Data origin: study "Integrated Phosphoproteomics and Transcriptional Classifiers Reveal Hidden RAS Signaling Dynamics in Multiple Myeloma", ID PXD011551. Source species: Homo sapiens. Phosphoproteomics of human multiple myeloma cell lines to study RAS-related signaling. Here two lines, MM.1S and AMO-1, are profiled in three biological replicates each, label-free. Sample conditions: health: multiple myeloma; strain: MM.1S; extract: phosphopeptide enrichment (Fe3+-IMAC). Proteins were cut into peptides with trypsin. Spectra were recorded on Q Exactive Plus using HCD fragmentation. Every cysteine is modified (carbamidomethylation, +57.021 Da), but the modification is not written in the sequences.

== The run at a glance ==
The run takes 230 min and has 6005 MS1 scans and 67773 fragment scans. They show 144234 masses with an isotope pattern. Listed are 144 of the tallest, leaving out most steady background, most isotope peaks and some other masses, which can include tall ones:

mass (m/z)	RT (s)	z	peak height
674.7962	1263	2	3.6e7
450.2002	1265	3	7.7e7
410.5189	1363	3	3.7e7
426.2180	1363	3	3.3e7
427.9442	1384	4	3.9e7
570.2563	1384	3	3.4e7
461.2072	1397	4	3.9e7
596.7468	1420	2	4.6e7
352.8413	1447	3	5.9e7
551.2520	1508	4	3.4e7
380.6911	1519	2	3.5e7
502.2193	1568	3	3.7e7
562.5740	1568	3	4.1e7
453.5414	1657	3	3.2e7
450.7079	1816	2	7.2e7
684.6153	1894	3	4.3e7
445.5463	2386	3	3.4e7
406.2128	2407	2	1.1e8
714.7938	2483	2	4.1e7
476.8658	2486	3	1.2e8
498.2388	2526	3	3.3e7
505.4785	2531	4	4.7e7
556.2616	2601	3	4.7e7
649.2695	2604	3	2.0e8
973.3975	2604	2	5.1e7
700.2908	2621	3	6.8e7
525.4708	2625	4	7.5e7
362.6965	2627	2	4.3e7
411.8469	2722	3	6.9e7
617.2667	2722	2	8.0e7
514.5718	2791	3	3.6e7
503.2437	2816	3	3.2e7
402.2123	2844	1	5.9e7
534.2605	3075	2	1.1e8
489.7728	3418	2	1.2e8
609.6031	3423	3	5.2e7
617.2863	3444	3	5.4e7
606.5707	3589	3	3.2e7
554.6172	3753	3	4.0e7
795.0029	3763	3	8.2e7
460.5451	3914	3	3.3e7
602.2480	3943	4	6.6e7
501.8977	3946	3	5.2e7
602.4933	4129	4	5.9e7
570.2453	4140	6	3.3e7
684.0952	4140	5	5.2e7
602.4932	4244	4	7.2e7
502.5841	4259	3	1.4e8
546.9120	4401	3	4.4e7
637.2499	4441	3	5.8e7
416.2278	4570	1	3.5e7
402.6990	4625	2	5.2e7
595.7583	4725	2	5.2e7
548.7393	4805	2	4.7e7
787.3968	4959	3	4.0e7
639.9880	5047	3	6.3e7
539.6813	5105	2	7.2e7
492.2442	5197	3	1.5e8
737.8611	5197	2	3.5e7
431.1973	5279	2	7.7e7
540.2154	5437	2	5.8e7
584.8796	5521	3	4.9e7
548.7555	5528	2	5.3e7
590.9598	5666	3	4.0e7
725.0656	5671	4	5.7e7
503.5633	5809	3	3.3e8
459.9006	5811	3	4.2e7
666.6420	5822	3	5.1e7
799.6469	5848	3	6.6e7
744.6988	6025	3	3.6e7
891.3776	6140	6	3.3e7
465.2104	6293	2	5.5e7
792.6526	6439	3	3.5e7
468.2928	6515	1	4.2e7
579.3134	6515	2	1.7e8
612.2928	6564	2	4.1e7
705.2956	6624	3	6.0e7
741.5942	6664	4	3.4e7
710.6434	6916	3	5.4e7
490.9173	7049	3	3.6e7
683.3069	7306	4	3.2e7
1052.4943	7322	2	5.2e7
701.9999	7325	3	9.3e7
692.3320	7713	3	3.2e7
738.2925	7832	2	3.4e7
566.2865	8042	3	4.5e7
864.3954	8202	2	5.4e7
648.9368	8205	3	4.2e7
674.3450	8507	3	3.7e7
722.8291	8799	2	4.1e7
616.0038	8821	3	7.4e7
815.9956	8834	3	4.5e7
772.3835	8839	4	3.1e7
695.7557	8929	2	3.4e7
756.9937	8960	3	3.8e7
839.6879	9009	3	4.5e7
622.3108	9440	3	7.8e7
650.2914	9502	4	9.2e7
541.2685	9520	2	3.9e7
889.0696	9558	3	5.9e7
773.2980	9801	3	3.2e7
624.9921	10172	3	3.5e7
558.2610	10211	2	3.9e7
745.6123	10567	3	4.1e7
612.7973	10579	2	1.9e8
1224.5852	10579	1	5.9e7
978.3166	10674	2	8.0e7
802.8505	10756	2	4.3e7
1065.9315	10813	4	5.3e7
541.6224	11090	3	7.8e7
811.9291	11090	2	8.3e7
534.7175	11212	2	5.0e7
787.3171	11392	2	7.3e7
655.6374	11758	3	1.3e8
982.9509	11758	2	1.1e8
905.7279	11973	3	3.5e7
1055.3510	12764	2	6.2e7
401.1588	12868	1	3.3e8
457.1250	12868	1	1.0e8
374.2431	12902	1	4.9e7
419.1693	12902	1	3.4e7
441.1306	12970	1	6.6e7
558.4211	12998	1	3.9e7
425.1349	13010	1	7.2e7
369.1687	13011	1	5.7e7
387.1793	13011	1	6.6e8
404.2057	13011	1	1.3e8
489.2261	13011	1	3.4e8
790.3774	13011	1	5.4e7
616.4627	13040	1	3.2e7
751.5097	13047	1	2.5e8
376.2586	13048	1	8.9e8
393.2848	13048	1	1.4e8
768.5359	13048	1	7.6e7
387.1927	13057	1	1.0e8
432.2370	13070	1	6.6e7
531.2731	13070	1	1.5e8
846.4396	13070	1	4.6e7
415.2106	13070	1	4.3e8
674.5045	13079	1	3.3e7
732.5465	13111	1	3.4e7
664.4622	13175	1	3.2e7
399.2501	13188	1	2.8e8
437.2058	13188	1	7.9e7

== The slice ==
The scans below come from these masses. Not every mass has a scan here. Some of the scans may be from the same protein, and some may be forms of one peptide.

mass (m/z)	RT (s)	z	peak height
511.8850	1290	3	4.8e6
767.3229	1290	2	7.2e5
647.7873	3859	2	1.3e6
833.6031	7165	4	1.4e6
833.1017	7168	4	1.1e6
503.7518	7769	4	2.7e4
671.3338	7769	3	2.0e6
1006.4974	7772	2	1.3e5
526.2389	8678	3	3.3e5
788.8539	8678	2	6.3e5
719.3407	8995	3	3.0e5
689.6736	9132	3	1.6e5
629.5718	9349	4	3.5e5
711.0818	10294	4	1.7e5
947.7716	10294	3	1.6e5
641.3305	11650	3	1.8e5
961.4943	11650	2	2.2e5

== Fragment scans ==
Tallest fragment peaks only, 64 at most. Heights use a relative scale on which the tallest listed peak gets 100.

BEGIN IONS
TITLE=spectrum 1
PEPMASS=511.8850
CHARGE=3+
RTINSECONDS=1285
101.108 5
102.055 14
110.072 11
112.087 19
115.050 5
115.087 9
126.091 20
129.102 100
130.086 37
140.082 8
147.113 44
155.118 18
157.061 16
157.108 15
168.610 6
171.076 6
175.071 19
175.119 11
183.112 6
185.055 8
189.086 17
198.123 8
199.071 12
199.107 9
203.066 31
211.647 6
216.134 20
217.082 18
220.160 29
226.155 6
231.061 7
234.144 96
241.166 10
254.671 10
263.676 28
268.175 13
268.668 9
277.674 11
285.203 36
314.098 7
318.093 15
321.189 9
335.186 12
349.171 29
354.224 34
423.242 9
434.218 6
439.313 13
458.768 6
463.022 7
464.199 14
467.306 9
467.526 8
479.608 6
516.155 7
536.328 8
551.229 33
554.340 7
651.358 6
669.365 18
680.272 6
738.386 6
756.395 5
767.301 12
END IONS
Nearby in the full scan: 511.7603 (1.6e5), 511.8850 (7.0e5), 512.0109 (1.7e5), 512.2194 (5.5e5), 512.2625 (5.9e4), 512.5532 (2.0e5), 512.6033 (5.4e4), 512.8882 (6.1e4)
Matches:
  RKS[Phospho]LSDSESDDSK | 80%
  RKSLS[Phospho]DSESDDSK | 20%
The peaks do not settle the modification site.
Ions assigned (top candidate):
- 147.113: y(1)+
- 234.144: y(2)+
- 349.171: y(3)+
- 464.199: y(4)+
- 551.229: y(5)+
- 680.272: y(6)+
- 767.301: y(7)+
- 285.203: b(2)+
- 129.102: y(1)-H2O+
- 130.086: y(1)-NH3+
- 216.134: y(2)-H2O+
- 268.175: b(2)-NH3+
- 354.224: b(3)-H3PO4+
- 467.306: b(4)-H3PO4+
- 554.340: b(5)-H3PO4+
- 277.674: b(5)-H3PO4++
- 669.365: b(6)-H3PO4+
- 335.186: b(6)-H3PO4++
- 756.395: b(7)-H3PO4+
- 175.071: SD-CO internal
- 185.055: SD-H2O internal
- 189.086: SE-CO internal
- 199.071: SE-H2O internal
- 203.066: SD internal
- 217.082: SE internal
- 231.061: DD internal
- 318.093: SDD internal
- 101.108: imm. K
- 102.055: imm. E
- 112.087: imm. R-NH3

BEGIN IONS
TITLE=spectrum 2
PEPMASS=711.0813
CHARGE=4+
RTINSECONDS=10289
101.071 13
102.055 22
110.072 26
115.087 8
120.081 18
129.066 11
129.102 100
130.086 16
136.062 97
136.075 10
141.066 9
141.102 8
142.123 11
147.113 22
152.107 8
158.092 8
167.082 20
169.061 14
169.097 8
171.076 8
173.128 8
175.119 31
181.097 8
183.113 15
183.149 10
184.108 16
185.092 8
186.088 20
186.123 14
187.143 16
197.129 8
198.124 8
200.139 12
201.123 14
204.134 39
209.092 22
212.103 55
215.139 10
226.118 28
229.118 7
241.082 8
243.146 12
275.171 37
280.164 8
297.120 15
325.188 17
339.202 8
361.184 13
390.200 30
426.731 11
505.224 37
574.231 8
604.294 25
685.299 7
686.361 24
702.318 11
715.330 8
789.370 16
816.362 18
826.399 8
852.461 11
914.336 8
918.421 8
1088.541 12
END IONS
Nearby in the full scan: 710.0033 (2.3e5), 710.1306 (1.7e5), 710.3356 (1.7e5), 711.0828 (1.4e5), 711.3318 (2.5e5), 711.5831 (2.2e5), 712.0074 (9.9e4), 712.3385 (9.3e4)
Matches:
  NKFGS[Phospho]ADNIPNLKDSLEEGQVDDAGK | 90%
Ions assigned:
- 147.113: y(1)+
- 204.134: y(2)+
- 275.171: y(3)+
- 390.200: y(4)+
- 505.224: y(5)+
- 604.294: y(6)+
- 789.370: y(8)+
- 918.421: y(9)+
- 243.146: b(2)+
- 914.336: b(8)+
- 129.102: y(1)-H2O+
- 130.086: y(1)-NH3+
- 186.123: y(2)-H2O+
- 715.330: y(7)-NH3+
- 226.118: b(2)-NH3+
- 702.318: b(7)-H3PO4+
- 816.362: b(8)-H3PO4+
- 325.188: NIP internal
- 101.071: imm. Q
- 102.055: imm. E
- 120.081: imm. F

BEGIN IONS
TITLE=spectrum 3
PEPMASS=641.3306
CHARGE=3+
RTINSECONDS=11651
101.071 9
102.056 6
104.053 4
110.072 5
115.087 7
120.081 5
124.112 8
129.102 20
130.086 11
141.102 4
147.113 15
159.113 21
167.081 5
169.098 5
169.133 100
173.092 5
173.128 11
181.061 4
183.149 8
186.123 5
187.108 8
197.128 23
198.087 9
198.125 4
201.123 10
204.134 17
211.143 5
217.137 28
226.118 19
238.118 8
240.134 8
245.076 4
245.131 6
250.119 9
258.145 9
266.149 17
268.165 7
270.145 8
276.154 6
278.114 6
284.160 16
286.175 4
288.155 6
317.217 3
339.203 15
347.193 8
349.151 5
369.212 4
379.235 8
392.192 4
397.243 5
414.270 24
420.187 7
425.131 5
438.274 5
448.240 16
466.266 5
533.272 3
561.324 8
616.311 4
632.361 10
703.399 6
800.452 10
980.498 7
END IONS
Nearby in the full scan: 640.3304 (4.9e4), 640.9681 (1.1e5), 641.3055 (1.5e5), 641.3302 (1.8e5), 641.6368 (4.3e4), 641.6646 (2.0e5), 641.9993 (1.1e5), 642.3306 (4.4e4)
Matches:
  LMPVSLSVQS[Phospho]PAALTAEK | 85%
  LMPVSLS[Phospho]VQSPAALTAEK | 10%
The peaks do not settle the modification site.
Ions assigned (top candidate):
- 147.113: y(1)+
- 276.154: y(2)+
- 347.193: y(3)+
- 448.240: y(4)+
- 561.324: y(5)+
- 632.361: y(6)+
- 703.399: y(7)+
- 800.452: y(8)+
- 245.131: b(2)+
- 129.102: y(1)-H2O+
- 130.086: y(1)-NH3+
- 258.145: y(2)-H2O+
- 217.137: a(2)+
- 240.134: PAA internal
- 266.149: PVS-H2O internal
- 268.165: ALT-H2O internal
- 270.145: SLS-H2O internal
- 284.160: PVS internal
- 286.175: ALT internal
- 288.155: SLS internal
- 397.243: PVSL internal
- 101.071: imm. Q
- 102.056: imm. E
- 104.053: imm. M

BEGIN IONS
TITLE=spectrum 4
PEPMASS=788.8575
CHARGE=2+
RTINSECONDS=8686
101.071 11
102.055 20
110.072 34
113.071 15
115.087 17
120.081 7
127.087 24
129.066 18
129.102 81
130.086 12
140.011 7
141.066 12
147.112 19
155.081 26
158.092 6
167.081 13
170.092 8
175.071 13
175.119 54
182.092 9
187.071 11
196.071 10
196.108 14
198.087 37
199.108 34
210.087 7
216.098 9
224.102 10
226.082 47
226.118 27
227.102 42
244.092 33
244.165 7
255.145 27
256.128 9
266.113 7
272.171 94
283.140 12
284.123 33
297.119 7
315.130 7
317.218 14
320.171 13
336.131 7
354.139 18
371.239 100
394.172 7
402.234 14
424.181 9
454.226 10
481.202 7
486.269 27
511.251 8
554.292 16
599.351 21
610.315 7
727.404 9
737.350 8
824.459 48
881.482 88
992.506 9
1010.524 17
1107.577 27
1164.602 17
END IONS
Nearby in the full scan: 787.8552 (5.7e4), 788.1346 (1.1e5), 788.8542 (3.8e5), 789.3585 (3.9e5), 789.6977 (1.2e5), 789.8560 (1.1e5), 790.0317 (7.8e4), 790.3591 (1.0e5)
Matches:
  SSS[Phospho]AGPEGPQLDVPR | 95%
Ions assigned:
- 175.119: y(1)+
- 272.171: y(2)+
- 371.239: y(3)+
- 486.269: y(4)+
- 599.351: y(5)+
- 727.404: y(6)+
- 824.459: y(7)+
- 881.482: y(8)+
- 1010.524: y(9)+
- 1107.577: y(10)+
- 554.292: y(10)++
- 1164.602: y(11)+
- 175.071: b(2)+
- 158.092: y(1)-NH3+
- 255.145: y(2)-NH3+
- 992.506: y(9)-H2O+
- 244.092: b(3)-H3PO4+
- 315.130: b(4)-H3PO4+
- 127.087: GP-CO internal
- 129.066: AG internal
- 155.081: GP internal
- 187.071: EG internal
- 199.108: PE-CO internal
- 226.118: PQ internal
- 227.102: PE internal
- 266.113: GPE-H2O internal
- 283.140: GPQ internal
- 284.123: GPE internal
- 454.226: PQLD internal
- 101.071: imm. Q
- 102.055: imm. E

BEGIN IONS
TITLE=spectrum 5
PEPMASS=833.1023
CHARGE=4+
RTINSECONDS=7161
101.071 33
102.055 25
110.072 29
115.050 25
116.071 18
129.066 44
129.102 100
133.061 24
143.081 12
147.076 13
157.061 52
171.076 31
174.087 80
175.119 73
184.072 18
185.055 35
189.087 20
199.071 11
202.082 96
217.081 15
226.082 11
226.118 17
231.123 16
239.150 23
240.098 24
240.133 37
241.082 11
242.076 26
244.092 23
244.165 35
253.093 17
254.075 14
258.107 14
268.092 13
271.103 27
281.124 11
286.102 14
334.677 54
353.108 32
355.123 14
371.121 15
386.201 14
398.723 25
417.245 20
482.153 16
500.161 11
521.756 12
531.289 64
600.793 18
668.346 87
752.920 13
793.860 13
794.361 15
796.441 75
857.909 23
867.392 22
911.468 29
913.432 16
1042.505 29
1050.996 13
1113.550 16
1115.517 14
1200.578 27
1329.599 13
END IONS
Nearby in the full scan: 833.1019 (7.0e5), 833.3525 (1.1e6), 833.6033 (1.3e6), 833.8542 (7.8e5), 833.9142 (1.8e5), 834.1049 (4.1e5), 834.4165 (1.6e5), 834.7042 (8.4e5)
Matches:
  NSS[Phospho]TDQGSDEEGSLQKEQESAMDKHNLER | 35%
  NSSTDQGSDEEGS[Phospho]LQKEQESAMDKHNLER | 30%
  NSSTDQGS[Phospho]DEEGSLQKEQESAMDKHNLER | 25%
  NSST[Phospho]DQGSDEEGSLQKEQESAMDKHNLER | 5%
The peaks do not settle the modification site.
Ions assigned (top candidate):
- 175.119: y(1)+
- 417.245: y(3)+
- 531.289: y(4)+
- 668.346: y(5)+
- 334.677: y(5)++
- 796.441: y(6)+
- 398.723: y(6)++
- 911.468: y(7)+
- 1042.505: y(8)+
- 521.756: y(8)++
- 1113.550: y(9)+
- 1200.578: y(10)+
- 600.793: y(10)++
- 793.860: y(13)++
- 857.909: y(14)++
- 202.082: b(2)+
- 913.432: y(15)-NH3++
- 184.072: b(2)-H2O+
- 185.055: b(2)-NH3+
- 271.103: b(3)-H3PO4+
- 174.087: a(2)+
- 189.087: TD-CO internal
- 199.071: TD-H2O internal
- 217.081: TD internal
- 240.098: EQ-H2O internal
- 244.092: DQ internal
- 258.107: EQ internal
- 386.201: QKE internal
- 101.071: imm. Q
- 102.055: imm. E
- 110.072: imm. H
- 794.361: y(13)++ isotope

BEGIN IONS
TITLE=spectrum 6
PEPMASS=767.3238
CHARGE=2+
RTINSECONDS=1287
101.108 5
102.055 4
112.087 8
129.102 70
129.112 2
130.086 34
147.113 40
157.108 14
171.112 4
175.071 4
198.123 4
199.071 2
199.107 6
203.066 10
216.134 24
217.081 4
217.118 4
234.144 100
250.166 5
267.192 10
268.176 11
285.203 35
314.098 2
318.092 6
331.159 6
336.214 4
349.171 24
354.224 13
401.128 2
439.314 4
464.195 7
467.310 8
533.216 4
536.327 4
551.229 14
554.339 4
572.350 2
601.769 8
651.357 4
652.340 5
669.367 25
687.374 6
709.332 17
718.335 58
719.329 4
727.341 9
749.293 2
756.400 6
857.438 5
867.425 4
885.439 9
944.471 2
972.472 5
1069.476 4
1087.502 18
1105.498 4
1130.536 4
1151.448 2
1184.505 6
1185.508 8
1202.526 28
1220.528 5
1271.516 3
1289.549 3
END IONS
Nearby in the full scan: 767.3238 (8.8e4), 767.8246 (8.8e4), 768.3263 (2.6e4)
Matches:
  RKSLSDS[Phospho]ESDDSK | 95%
Ions assigned:
- 147.113: y(1)+
- 234.144: y(2)+
- 349.171: y(3)+
- 464.195: y(4)+
- 551.229: y(5)+
- 285.203: b(2)+
- 572.350: b(5)+
- 687.374: b(6)+
- 129.102: y(1)-H2O+
- 130.086: y(1)-NH3+
- 216.134: y(2)-H2O+
- 217.118: y(2)-NH3+
- 331.159: y(3)-H2O+
- 533.216: y(5)-H2O+
- 749.293: y(7)-H3PO4+
- 267.192: b(2)-H2O+
- 268.176: b(2)-NH3+
- 354.224: b(3)-H2O+
- 467.310: b(4)-H2O+
- 554.339: b(5)-H2O+
- 669.367: b(6)-H2O+
- 756.400: b(7)-H3PO4+
- 885.439: b(8)-H3PO4+
- 972.472: b(9)-H3PO4+
- 1087.502: b(10)-H3PO4+
- 1202.526: b(11)-H3PO4+
- 601.769: b(11)-H3PO4++
- 1289.549: b(12)-H3PO4+
- 129.112: a(1)+
- 718.335: p-H3PO4++
- 175.071: SD-CO internal
- 199.071: ES-H2O internal
- 203.066: SD internal
- 217.081: ES internal
- 318.092: SDD internal
- 101.108: imm. K
- 102.055: imm. E
- 112.087: imm. R-NH3

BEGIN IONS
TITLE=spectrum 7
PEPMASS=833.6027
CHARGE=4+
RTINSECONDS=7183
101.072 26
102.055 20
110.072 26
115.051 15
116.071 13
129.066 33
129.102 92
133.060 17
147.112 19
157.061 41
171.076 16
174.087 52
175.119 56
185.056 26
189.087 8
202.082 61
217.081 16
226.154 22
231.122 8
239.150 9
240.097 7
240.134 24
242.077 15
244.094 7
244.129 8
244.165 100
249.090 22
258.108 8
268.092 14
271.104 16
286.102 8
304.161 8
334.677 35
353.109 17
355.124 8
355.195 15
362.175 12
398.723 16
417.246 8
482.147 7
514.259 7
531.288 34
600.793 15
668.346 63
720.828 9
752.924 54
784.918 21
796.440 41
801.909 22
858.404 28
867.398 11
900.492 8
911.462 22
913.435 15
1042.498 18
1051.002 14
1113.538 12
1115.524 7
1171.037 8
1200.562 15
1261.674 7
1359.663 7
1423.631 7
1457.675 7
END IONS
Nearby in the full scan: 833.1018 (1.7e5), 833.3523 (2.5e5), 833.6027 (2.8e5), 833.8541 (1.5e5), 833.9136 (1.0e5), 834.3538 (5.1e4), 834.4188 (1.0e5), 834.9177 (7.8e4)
Matches:
  NSST[Phospho]DQGSDEEGSLQKEQ[Deamidated]ESAMDKHNLER as its M+1 isotope | 35%
  NSS[Phospho]TDQGSDEEGSLQKEQESAMDKHNLER as its M+2 isotope | 20%
  NSSTDQGSDEEGS[Phospho]LQKEQESAMDKHNLER as its M+2 isotope | 10%
  NSSTDQGS[Phospho]DEEGSLQKEQESAMDKHNLER as its M+2 isotope | 10%
  other | 25%
Ions assigned (top candidate):
- 175.119: y(1)+
- 304.161: y(2)+
- 417.246: y(3)+
- 531.288: y(4)+
- 668.346: y(5)+
- 334.677: y(5)++
- 796.440: y(6)+
- 398.723: y(6)++
- 911.462: y(7)+
- 1113.538: y(9)+
- 600.793: y(10)++
- 858.404: y(14)++
- 1051.002: y(18)++
- 1115.524: y(19)++
- 202.082: b(2)+
- 514.259: y(4)-NH3+
- 720.828: y(12)-H2O++
- 913.435: y(15)-H2O++
- 1171.037: y(20)-H2O++
- 185.056: b(2)-NH3+
- 271.104: b(3)-H2O+
- 174.087: a(2)+
- 189.087: ES-CO internal
- 217.081: ES internal
- 244.094: DQ internal
- 244.129: DK internal
- 101.072: imm. Q
- 102.055: imm. E
- 110.072: imm. H

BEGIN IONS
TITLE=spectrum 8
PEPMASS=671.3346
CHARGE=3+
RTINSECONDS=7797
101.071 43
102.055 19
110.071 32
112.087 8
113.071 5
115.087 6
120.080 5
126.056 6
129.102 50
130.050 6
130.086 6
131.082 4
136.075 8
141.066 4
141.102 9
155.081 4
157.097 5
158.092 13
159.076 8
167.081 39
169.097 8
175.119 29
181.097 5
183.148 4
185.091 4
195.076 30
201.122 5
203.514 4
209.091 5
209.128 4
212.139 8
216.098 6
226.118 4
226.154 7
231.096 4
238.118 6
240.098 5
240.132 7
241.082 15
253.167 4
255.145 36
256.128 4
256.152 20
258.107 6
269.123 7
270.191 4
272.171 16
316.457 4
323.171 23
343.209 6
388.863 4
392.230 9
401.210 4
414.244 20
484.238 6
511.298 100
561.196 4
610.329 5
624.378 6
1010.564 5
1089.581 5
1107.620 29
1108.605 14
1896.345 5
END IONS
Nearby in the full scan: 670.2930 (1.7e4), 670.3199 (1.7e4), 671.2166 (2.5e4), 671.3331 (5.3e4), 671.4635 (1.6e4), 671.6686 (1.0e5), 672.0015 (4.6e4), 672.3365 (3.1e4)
Matches:
  ASQEPS[Phospho]PKPGTEVIPAAPR | 95%
Ions assigned:
- 175.119: y(1)+
- 272.171: y(2)+
- 343.209: y(3)+
- 414.244: y(4)+
- 511.298: y(5)+
- 256.152: y(5)++
- 624.378: y(6)+
- 1010.564: y(10)+
- 1107.620: y(11)+
- 159.076: b(2)+
- 158.092: y(1)-NH3+
- 255.145: y(2)-NH3+
- 141.066: b(2)-H2O+
- 269.123: b(3)-H2O+
- 131.082: a(2)+
- 238.118: PGT-H2O internal
- 240.132: PAA internal
- 256.128: PGT internal
- 484.238: PGTEV internal
- 101.071: imm. Q
- 102.055: imm. E
- 112.087: imm. R-NH3

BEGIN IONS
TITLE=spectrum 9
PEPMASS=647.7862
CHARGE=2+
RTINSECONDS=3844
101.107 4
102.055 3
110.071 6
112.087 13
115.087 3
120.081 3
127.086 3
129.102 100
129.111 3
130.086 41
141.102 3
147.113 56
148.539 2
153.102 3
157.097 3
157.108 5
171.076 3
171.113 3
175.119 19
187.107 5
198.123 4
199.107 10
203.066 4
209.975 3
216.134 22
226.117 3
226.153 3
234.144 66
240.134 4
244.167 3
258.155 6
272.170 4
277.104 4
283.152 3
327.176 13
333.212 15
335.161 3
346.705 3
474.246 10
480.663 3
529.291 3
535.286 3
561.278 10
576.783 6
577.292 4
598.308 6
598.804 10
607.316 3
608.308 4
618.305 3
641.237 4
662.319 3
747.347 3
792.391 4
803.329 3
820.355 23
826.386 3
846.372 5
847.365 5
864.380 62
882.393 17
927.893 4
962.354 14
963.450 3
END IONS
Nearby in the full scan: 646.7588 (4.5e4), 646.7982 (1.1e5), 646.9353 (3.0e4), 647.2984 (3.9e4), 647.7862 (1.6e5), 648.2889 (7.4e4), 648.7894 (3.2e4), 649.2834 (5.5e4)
Matches:
  RTS[Phospho]FSTSDVSK | 75%
  RTSFS[Phospho]TSDVSK | 10%
The peaks do not settle the modification site.
Ions assigned (top candidate):
- 147.113: y(1)+
- 234.144: y(2)+
- 333.212: y(3)+
- 258.155: b(2)+
- 962.354: b(8)+
- 129.102: y(1)-H2O+
- 130.086: y(1)-NH3+
- 216.134: y(2)-H2O+
- 618.305: y(6)-H2O+
- 327.176: b(3)-H3PO4+
- 474.246: b(4)-H3PO4+
- 561.278: b(5)-H3PO4+
- 641.237: b(5)-H2O+
- 662.319: b(6)-H3PO4+
- 864.380: b(8)-H3PO4+
- 963.450: b(9)-H3PO4+
- 129.111: a(1)+
- 598.804: p-H3PO4++
- 187.107: VS internal
- 203.066: SD internal
- 101.107: imm. K
- 112.087: imm. R-NH3
- 120.081: imm. F

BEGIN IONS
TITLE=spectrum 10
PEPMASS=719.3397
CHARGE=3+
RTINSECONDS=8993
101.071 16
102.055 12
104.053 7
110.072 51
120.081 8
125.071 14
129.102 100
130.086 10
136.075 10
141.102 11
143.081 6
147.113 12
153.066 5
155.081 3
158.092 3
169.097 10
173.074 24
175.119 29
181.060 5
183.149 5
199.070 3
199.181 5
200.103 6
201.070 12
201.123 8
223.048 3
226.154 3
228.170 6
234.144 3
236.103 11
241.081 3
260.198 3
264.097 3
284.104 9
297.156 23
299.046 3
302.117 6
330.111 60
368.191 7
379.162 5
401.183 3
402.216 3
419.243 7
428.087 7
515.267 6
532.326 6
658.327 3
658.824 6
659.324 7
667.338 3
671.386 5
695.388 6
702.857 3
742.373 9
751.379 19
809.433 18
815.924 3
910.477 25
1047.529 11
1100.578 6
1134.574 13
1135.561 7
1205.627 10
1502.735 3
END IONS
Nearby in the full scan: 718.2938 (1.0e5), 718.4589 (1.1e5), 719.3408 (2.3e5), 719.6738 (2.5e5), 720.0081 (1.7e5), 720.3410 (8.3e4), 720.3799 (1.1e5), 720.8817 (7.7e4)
Matches:
  S[Phospho]MEVKPAQASHTNYLLMR | 99%
Ions assigned:
- 175.119: y(1)+
- 419.243: y(3)+
- 532.326: y(4)+
- 695.388: y(5)+
- 809.433: y(6)+
- 910.477: y(7)+
- 1047.529: y(8)+
- 1134.574: y(9)+
- 667.338: y(11)++
- 702.857: y(12)++
- 751.379: y(13)++
- 299.046: b(2)+
- 428.087: b(3)+
- 158.092: y(1)-NH3+
- 402.216: y(3)-NH3+
- 515.267: y(8)-H2O++
- 658.327: y(11)-H2O++
- 658.824: y(11)-NH3++
- 742.373: y(13)-H2O++
- 201.070: b(2)-H3PO4+
- 330.111: b(3)-H3PO4+
- 141.102: PA-CO internal
- 169.097: PA internal
- 200.103: AQ internal
- 226.154: KP internal
- 228.170: VK internal
- 297.156: PAQ internal
- 368.191: PAQA internal
- 379.162: TNY internal
- 101.071: imm. Q
- 102.055: imm. E
- 104.053: imm. M
- 110.072: imm. H
- 136.075: imm. Y
- 659.324: y(11)-NH3++ isotope

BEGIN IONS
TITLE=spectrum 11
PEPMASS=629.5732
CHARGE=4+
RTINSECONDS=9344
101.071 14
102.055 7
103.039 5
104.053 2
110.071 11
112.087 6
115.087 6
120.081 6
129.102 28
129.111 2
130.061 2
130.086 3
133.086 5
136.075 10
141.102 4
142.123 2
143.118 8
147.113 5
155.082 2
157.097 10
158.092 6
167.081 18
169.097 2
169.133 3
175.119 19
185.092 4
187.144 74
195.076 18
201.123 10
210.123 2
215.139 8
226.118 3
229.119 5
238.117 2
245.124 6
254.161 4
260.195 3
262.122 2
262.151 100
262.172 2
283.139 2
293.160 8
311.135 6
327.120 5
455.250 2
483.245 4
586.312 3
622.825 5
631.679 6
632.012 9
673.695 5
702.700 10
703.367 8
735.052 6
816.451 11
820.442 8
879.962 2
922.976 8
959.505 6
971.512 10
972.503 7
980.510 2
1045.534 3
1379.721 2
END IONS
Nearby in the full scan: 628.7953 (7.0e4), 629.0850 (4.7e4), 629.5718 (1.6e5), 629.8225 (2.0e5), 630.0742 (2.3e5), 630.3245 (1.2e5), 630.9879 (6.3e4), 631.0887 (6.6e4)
Matches:
  TLPSGS[Phospho]PRPGQLERPTSLALDSR | 60%
  TLPS[Phospho]GSPRPGQLERPTSLALDSR | 25%
The peaks do not settle the modification site.
Ions assigned (top candidate):
- 175.119: y(1)+
- 262.151: y(2)+
- 959.505: y(9)+
- 622.825: y(11)++
- 820.442: y(15)++
- 631.679: y(17)+++
- 215.139: b(2)+
- 158.092: y(1)-NH3+
- 245.124: y(2)-NH3+
- 187.144: a(2)+
- 155.082: PG internal
- 157.097: PS-CO internal
- 167.081: PS-H2O internal
- 185.092: PS internal
- 201.123: SL internal
- 229.119: LD internal
- 254.161: PR internal
- 283.139: PGQ internal
- 101.071: imm. Q
- 102.055: imm. E
- 112.087: imm. R-NH3
- 632.012: y(17)+++ isotope

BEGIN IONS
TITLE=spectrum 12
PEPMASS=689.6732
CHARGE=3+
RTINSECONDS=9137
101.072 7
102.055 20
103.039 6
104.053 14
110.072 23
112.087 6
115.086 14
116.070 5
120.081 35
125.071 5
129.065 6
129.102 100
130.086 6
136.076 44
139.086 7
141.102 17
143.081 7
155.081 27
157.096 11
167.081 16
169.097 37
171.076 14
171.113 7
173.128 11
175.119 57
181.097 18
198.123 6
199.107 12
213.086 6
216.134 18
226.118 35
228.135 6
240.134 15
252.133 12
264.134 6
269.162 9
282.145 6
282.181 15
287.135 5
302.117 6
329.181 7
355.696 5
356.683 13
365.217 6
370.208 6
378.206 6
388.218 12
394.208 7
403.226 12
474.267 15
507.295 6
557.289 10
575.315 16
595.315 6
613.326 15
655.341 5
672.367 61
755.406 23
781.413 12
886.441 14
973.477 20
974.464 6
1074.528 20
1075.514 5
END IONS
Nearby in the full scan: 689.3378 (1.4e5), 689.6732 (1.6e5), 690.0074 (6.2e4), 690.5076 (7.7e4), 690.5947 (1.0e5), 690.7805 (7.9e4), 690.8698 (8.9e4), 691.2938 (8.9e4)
Matches:
  SKATPGAPALTSMT[Phospho]PTAVER as its M+1 isotope | 98%
Ions assigned:
- 175.119: y(1)+
- 403.226: y(3)+
- 474.267: y(4)+
- 575.315: y(5)+
- 672.367: y(6)+
- 216.134: b(2)+
- 388.218: b(4)+
- 613.326: b(7)+
- 355.696: b(8)++
- 781.413: b(9)+
- 287.135: y(2)-NH3+
- 655.341: y(6)-NH3+
- 755.406: y(7)-H3PO4+
- 378.206: y(7)-H3PO4++
- 886.441: y(8)-H3PO4+
- 973.477: y(9)-H3PO4+
- 1074.528: y(10)-H3PO4+
- 198.123: b(2)-H2O+
- 199.107: b(2)-NH3+
- 269.162: b(3)-H2O+
- 370.208: b(4)-H2O+
- 595.315: b(7)-H2O+
- 226.118: PGA internal
- 240.134: APA internal
- 282.181: PAL internal
- 394.208: PGAPA internal
- 507.295: PGAPAL internal
- 102.055: imm. E
- 104.053: imm. M
- 112.087: imm. R-NH3

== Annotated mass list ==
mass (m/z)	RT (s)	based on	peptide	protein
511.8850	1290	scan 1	RKS[Phospho]LSDSESDDSK (site uncertain)	CBX3
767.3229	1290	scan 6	RKSLSDS[Phospho]ESDDSK	CBX3
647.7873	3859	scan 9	RTS[Phospho]FSTSDVSK (site uncertain)	MYO9B
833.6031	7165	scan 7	NSST[Phospho]DQGSDEEGSLQKEQ[Deamidated]ESAMDKHNLER as its M+1 isotope (only a guess)	GTF3C1, if the peptide is right
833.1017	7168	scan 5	NSS[Phospho]TDQGSDEEGSLQKEQESAMDKHNLER (site uncertain)	GTF3C1
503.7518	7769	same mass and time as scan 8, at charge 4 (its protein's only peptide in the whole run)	ASQEPS[Phospho]PKPGTEVIPAAPR	FLYWCH2 (rests on one peptide)
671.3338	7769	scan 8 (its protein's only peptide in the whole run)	ASQEPS[Phospho]PKPGTEVIPAAPR	FLYWCH2 (rests on one peptide)
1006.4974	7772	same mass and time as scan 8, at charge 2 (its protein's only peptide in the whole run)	ASQEPS[Phospho]PKPGTEVIPAAPR	FLYWCH2 (rests on one peptide)
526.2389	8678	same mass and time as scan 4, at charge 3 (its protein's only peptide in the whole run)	SSS[Phospho]AGPEGPQLDVPR	CBFA2T3 (rests on one peptide)
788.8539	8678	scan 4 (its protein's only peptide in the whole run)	SSS[Phospho]AGPEGPQLDVPR	CBFA2T3 (rests on one peptide)
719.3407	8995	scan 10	S[Phospho]MEVKPAQASHTNYLLMR	GTF3C1
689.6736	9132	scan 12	SKATPGAPALTSMT[Phospho]PTAVER as its M+1 isotope	HIRA
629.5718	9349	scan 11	TLPSGS[Phospho]PRPGQLERPTSLALDSR (site uncertain)	MYO9B
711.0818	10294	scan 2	NKFGS[Phospho]ADNIPNLKDSLEEGQVDDAGK	TMCC1
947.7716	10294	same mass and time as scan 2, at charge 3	NKFGS[Phospho]ADNIPNLKDSLEEGQVDDAGK	TMCC1
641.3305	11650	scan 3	LMPVSLSVQS[Phospho]PAALTAEK (site uncertain)	HIRA
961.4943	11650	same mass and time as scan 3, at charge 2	LMPVSLSVQS[Phospho]PAALTAEK (site uncertain)	HIRA

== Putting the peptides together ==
- Scans 3 and 12: 2 peptides of Protein HIRA (HIRA, P54198). These scans cover residues 573-592 and 652-669 of its 1017 residues.
- Scans 5 and 10: 2 peptides of General transcription factor 3C polypeptide 1 (GTF3C1, Q12789). These scans cover residues 1061-1089 and 1632-1649 of its 2109 residues. Scan 7 may belong here too.
- Scans 9 and 11: 2 peptides of Unconventional myosin-IXb (MYO9B, Q13459). These scans cover residues 1237-1259 and 1352-1362 of its 2157 residues.